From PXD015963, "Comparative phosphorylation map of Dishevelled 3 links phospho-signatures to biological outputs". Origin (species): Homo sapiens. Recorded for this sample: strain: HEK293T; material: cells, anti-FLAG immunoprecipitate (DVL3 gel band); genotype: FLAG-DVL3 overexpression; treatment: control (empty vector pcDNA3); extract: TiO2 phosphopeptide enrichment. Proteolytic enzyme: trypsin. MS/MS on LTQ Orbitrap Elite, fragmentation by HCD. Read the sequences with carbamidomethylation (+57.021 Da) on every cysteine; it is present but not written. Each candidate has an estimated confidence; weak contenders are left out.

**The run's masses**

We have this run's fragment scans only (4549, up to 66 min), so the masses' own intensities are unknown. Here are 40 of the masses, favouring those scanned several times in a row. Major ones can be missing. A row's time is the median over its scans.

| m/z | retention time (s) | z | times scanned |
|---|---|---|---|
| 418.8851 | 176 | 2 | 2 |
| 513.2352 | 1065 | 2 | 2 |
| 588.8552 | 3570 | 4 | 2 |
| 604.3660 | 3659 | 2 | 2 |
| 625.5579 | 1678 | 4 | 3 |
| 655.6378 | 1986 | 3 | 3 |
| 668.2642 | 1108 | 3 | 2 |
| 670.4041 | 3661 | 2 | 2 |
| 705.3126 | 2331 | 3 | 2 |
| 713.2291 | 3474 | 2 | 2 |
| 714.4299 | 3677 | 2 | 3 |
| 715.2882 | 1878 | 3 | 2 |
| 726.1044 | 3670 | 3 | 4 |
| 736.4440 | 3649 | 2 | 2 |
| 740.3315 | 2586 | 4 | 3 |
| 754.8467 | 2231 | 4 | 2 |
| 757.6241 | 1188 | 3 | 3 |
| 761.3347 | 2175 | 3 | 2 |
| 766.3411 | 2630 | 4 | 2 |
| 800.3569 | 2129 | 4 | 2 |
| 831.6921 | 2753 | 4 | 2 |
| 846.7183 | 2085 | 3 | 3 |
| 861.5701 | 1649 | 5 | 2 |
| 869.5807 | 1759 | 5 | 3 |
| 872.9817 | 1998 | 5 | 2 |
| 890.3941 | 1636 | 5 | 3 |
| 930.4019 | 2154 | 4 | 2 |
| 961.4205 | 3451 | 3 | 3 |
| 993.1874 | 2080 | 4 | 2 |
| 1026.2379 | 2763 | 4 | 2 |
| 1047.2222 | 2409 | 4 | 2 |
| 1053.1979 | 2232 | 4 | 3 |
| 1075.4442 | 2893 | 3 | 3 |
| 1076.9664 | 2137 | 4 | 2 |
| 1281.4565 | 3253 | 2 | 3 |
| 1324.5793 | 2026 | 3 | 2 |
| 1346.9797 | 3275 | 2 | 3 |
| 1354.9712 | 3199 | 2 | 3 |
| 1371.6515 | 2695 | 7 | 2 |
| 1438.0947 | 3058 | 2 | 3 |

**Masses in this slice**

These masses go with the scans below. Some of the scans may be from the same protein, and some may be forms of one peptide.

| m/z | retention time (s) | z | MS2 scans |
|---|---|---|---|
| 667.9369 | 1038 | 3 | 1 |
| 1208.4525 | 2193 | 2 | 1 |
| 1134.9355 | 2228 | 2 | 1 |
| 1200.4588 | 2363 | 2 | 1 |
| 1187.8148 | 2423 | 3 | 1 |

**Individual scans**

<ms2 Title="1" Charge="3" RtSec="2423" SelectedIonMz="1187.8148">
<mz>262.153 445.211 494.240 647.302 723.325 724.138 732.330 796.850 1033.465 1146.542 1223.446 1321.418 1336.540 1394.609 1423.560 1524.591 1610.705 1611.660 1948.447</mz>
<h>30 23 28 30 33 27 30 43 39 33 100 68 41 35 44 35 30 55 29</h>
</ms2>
Annotation: 262.153 y2, 494.240 y4, 647.302 b12 2+, 732.330 b14-H2O 2+, 796.850 b15-H2O 2+, 1033.465 b10, 1146.542 b11, 1223.446 y11-H3PO4, 1321.418 y11, 1336.540 y12-H3PO4, 1394.609 b13, 1423.560 y13-H3PO4, 1524.591 y14-H3PO4, 1610.705 b15, 1611.660 y15-H3PO4
Plausible peptides:
1. HLAGYESSSTLM[+15.9949]TSELESTSLGDS[+79.9663]DEEDTMSR	0.85

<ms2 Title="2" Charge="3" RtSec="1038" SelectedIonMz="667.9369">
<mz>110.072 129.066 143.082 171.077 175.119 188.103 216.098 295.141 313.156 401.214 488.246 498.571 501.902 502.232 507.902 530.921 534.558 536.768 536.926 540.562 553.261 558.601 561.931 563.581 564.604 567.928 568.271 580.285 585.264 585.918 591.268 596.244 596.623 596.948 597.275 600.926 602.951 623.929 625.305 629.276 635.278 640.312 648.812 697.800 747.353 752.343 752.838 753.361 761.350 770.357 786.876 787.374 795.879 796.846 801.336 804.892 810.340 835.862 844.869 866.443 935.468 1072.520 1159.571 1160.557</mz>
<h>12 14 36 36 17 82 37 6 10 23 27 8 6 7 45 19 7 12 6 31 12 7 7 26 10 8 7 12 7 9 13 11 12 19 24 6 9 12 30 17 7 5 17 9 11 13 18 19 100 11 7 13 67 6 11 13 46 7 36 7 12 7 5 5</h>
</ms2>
Annotation: 110.072 imm(H), 175.119 y1, 188.103 a2, 216.098 b2, 295.141 b3-H2O, 313.156 b3, 401.214 y3, 488.246 y4, 536.768 y9-H3PO4 2+, 580.285 y10-H3PO4 2+, 596.244 y14 3+, 625.305 y5, 629.276 y10 2+, 635.278 prec-H3PO4 3+, 648.812 y11-H3PO4 2+, 697.800 y11 2+, 753.361 y6, 844.869 y14-H3PO4 2+, 866.443 y7, 935.468 y8-H3PO4, 1072.520 y9-H3PO4, 1159.571 y10-H3PO4
Plausible peptides:
1. NTPS[+79.9663]QHSHS[+79.9663]IQHSPER	0.70
2. NT[+79.9663]PSQHSHS[+79.9663]IQHSPER	0.25
The site of the modification is ambiguous.

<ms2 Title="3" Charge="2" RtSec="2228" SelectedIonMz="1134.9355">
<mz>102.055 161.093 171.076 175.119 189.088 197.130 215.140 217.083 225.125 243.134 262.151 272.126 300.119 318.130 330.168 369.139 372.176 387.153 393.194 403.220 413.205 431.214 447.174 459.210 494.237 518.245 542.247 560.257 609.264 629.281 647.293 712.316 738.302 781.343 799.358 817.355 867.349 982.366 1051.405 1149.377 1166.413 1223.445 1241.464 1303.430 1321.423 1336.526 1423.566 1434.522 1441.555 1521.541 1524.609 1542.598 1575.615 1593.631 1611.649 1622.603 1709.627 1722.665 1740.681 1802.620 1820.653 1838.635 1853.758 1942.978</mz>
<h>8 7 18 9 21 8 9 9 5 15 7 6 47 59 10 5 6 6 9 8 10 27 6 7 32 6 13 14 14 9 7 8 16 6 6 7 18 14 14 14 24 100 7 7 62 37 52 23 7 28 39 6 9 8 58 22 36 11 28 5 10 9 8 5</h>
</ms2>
Compared with scan 1, this peptide measures about 1292.57 Da lighter. Recurring here: scan 1's y2, y4 and y11.
Annotation: 102.055 imm(E), 161.093 a2, 171.076 b2-H2O, 175.119 y1, 189.088 b2, 215.140 internal EL-CO, 217.083 internal SE, 225.125 internal EL-H2O, 243.134 internal EL, 262.151 y2, 300.119 b3-H2O, 318.130 b3, 330.168 internal SEL, 372.176 internal ELE, 393.194 y3, 403.220 a4, 413.205 b4-H2O, 431.214 b4, 459.210 internal SELE, 494.237 y4, 542.247 b5-H2O, 560.257 b5, 609.264 y5, 629.281 b6-H2O, 647.293 b6, 738.302 y6, 817.355 b8-H2O, 867.349 y7, 982.366 y8, 1051.405 y9-H3PO4, 1149.377 y9, 1166.413 y10-H3PO4, 1223.445 y11-H3PO4, 1303.430 y11-H2O, 1321.423 y11, 1336.526 y12-H3PO4, 1423.566 y13-H3PO4, 1434.522 y12, 1521.541 y13, 1524.609 y14-H3PO4, 1611.649 y15-H3PO4, 1622.603 y14, 1709.627 y15, 1740.681 y16-H3PO4, 1820.653 y16-H2O, 1838.635 y16, 1853.758 y17-H3PO4
Plausible peptides:
1. TSELESTSLGDS[+79.9663]DEEDTMSR	0.99

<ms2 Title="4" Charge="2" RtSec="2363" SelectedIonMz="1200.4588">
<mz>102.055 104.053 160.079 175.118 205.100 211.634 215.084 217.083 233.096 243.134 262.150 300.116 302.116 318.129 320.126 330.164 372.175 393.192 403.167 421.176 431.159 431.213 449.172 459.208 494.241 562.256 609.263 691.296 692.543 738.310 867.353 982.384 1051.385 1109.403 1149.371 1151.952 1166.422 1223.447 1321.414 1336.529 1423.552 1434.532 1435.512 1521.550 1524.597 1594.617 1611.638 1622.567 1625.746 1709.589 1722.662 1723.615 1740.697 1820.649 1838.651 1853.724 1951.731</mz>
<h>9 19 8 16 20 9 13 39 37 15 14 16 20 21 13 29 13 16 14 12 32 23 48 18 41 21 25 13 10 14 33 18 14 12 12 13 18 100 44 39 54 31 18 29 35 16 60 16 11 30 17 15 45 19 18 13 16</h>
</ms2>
Against scan 3, this peptide measures about 131.05 Da heavier. The peaks in common include scan 3's y6, y7, y8, y9, y11, y12, y13 and y16. Shifted by that mass: that scan's b2 to 320.126 (b3 here), b3 to 449.172 (b4 here), b4 to 562.256 (b5 here), b5 to 691.296 (b6 here).
Annotation: 102.055 imm(E), 104.053 imm(M), 175.118 y1, 205.100 a2, 215.084 b2-H2O, 217.083 internal SE, 233.096 b2, 243.134 internal EL, 262.150 y2, 300.116 internal TSE-H2O, 302.116 b3-H2O, 318.129 internal TSE, 320.126 b3, 330.164 internal SEL, 372.175 internal ELE, 393.192 y3, 421.176 a4, 431.159 b4-H2O, 431.213 internal TSEL, 449.172 b4, 459.208 internal SELE, 494.241 y4, 562.256 b5, 609.263 y5, 691.296 b6, 738.310 y6, 867.353 y7, 982.384 y8, 1051.385 y9-H3PO4, 1149.371 y9, 1166.422 y10-H3PO4, 1223.447 y11-H3PO4, 1321.414 y11, 1336.529 y12-H3PO4, 1423.552 y13-H3PO4, 1434.532 y12, 1521.550 y13, 1524.597 y14-H3PO4, 1611.638 y15-H3PO4, 1622.567 y14, 1709.589 y15, 1740.697 y16-H3PO4, 1820.649 y16-H2O, 1838.651 y16, 1951.731 y17
Plausible peptides:
1. MTSELESTSLGDS[+79.9663]DEEDTMSR	0.99

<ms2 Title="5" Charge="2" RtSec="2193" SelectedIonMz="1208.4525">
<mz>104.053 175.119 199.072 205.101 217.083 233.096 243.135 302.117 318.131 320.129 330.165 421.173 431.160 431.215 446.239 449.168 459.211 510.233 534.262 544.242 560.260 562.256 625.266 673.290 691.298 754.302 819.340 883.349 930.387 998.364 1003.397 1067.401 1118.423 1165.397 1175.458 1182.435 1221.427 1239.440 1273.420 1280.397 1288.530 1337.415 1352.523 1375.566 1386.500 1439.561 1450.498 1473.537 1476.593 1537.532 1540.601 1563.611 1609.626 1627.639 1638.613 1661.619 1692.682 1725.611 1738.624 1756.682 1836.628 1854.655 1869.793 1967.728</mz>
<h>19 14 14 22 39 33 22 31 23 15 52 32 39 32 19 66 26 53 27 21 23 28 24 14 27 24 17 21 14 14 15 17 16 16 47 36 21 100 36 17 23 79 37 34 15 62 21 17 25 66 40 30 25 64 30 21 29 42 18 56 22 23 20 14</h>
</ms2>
Compared with scan 4, this peptide measures about 15.99 Da heavier. Shared peaks include that scan's b2, b3, b4, b5, b6 and y1. Moved by the same mass: that scan's y4 to 510.233, y5 to 625.266, y6 to 754.302, y7 to 883.349, y8 to 998.364.
Annotation: 104.053 imm(M), 175.119 y1, 199.072 internal SE-H2O, 205.101 a2, 217.083 internal SE, 233.096 b2, 243.135 internal EL, 302.117 b3-H2O, 318.131 internal TSE, 320.129 b3, 330.165 internal SEL, 421.173 a4, 431.160 b4-H2O, 431.215 internal TSEL, 449.168 b4, 459.211 internal SELE, 510.233 y4, 534.262 a5, 544.242 b5-H2O, 562.256 b5, 625.266 y5, 673.290 b6-H2O, 691.298 b6, 754.302 y6, 883.349 y7, 998.364 y8, 1067.401 y9-H3PO4, 1182.435 y10-H3PO4, 1239.440 y11-H3PO4, 1273.420 y11-CH4SO, 1280.397 y10, 1337.415 y11, 1352.523 y12-H3PO4, 1386.500 y12-CH4SO, 1439.561 y13-H3PO4, 1450.498 y12, 1473.537 y13-CH4SO, 1537.532 y13, 1540.601 y14-H3PO4, 1627.639 y15-H3PO4, 1661.619 y15-CH4SO, 1725.611 y15, 1756.682 y16-H3PO4, 1836.628 y16-H2O, 1854.655 y16, 1869.793 y17-H3PO4, 1967.728 y17
Plausible peptides:
1. MTSELESTSLGDS[+79.9663]DEEDTM[+15.9949]SR	0.99

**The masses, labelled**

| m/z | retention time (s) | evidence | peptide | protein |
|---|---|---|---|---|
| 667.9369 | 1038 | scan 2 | NTPS[+79.9663]QHSHS[+79.9663]IQHSPER (site uncertain) | BCLAF1 |
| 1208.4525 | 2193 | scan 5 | MTSELESTSLGDS[+79.9663]DEEDTM[+15.9949]SR | DVL2 |
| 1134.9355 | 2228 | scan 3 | TSELESTSLGDS[+79.9663]DEEDTMSR | DVL2 |
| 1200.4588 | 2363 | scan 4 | MTSELESTSLGDS[+79.9663]DEEDTMSR | DVL2 |
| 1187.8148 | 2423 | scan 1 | HLAGYESSSTLM[+15.9949]TSELESTSLGDS[+79.9663]DEEDTMSR | DVL2 |

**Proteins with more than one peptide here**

- Scans 1, 3, 4 and 5: 3 peptides of Segment polarity protein dishevelled homolog DVL-2 (DVL2, O14641). These scans cover residues 188-219 of its 736 residues.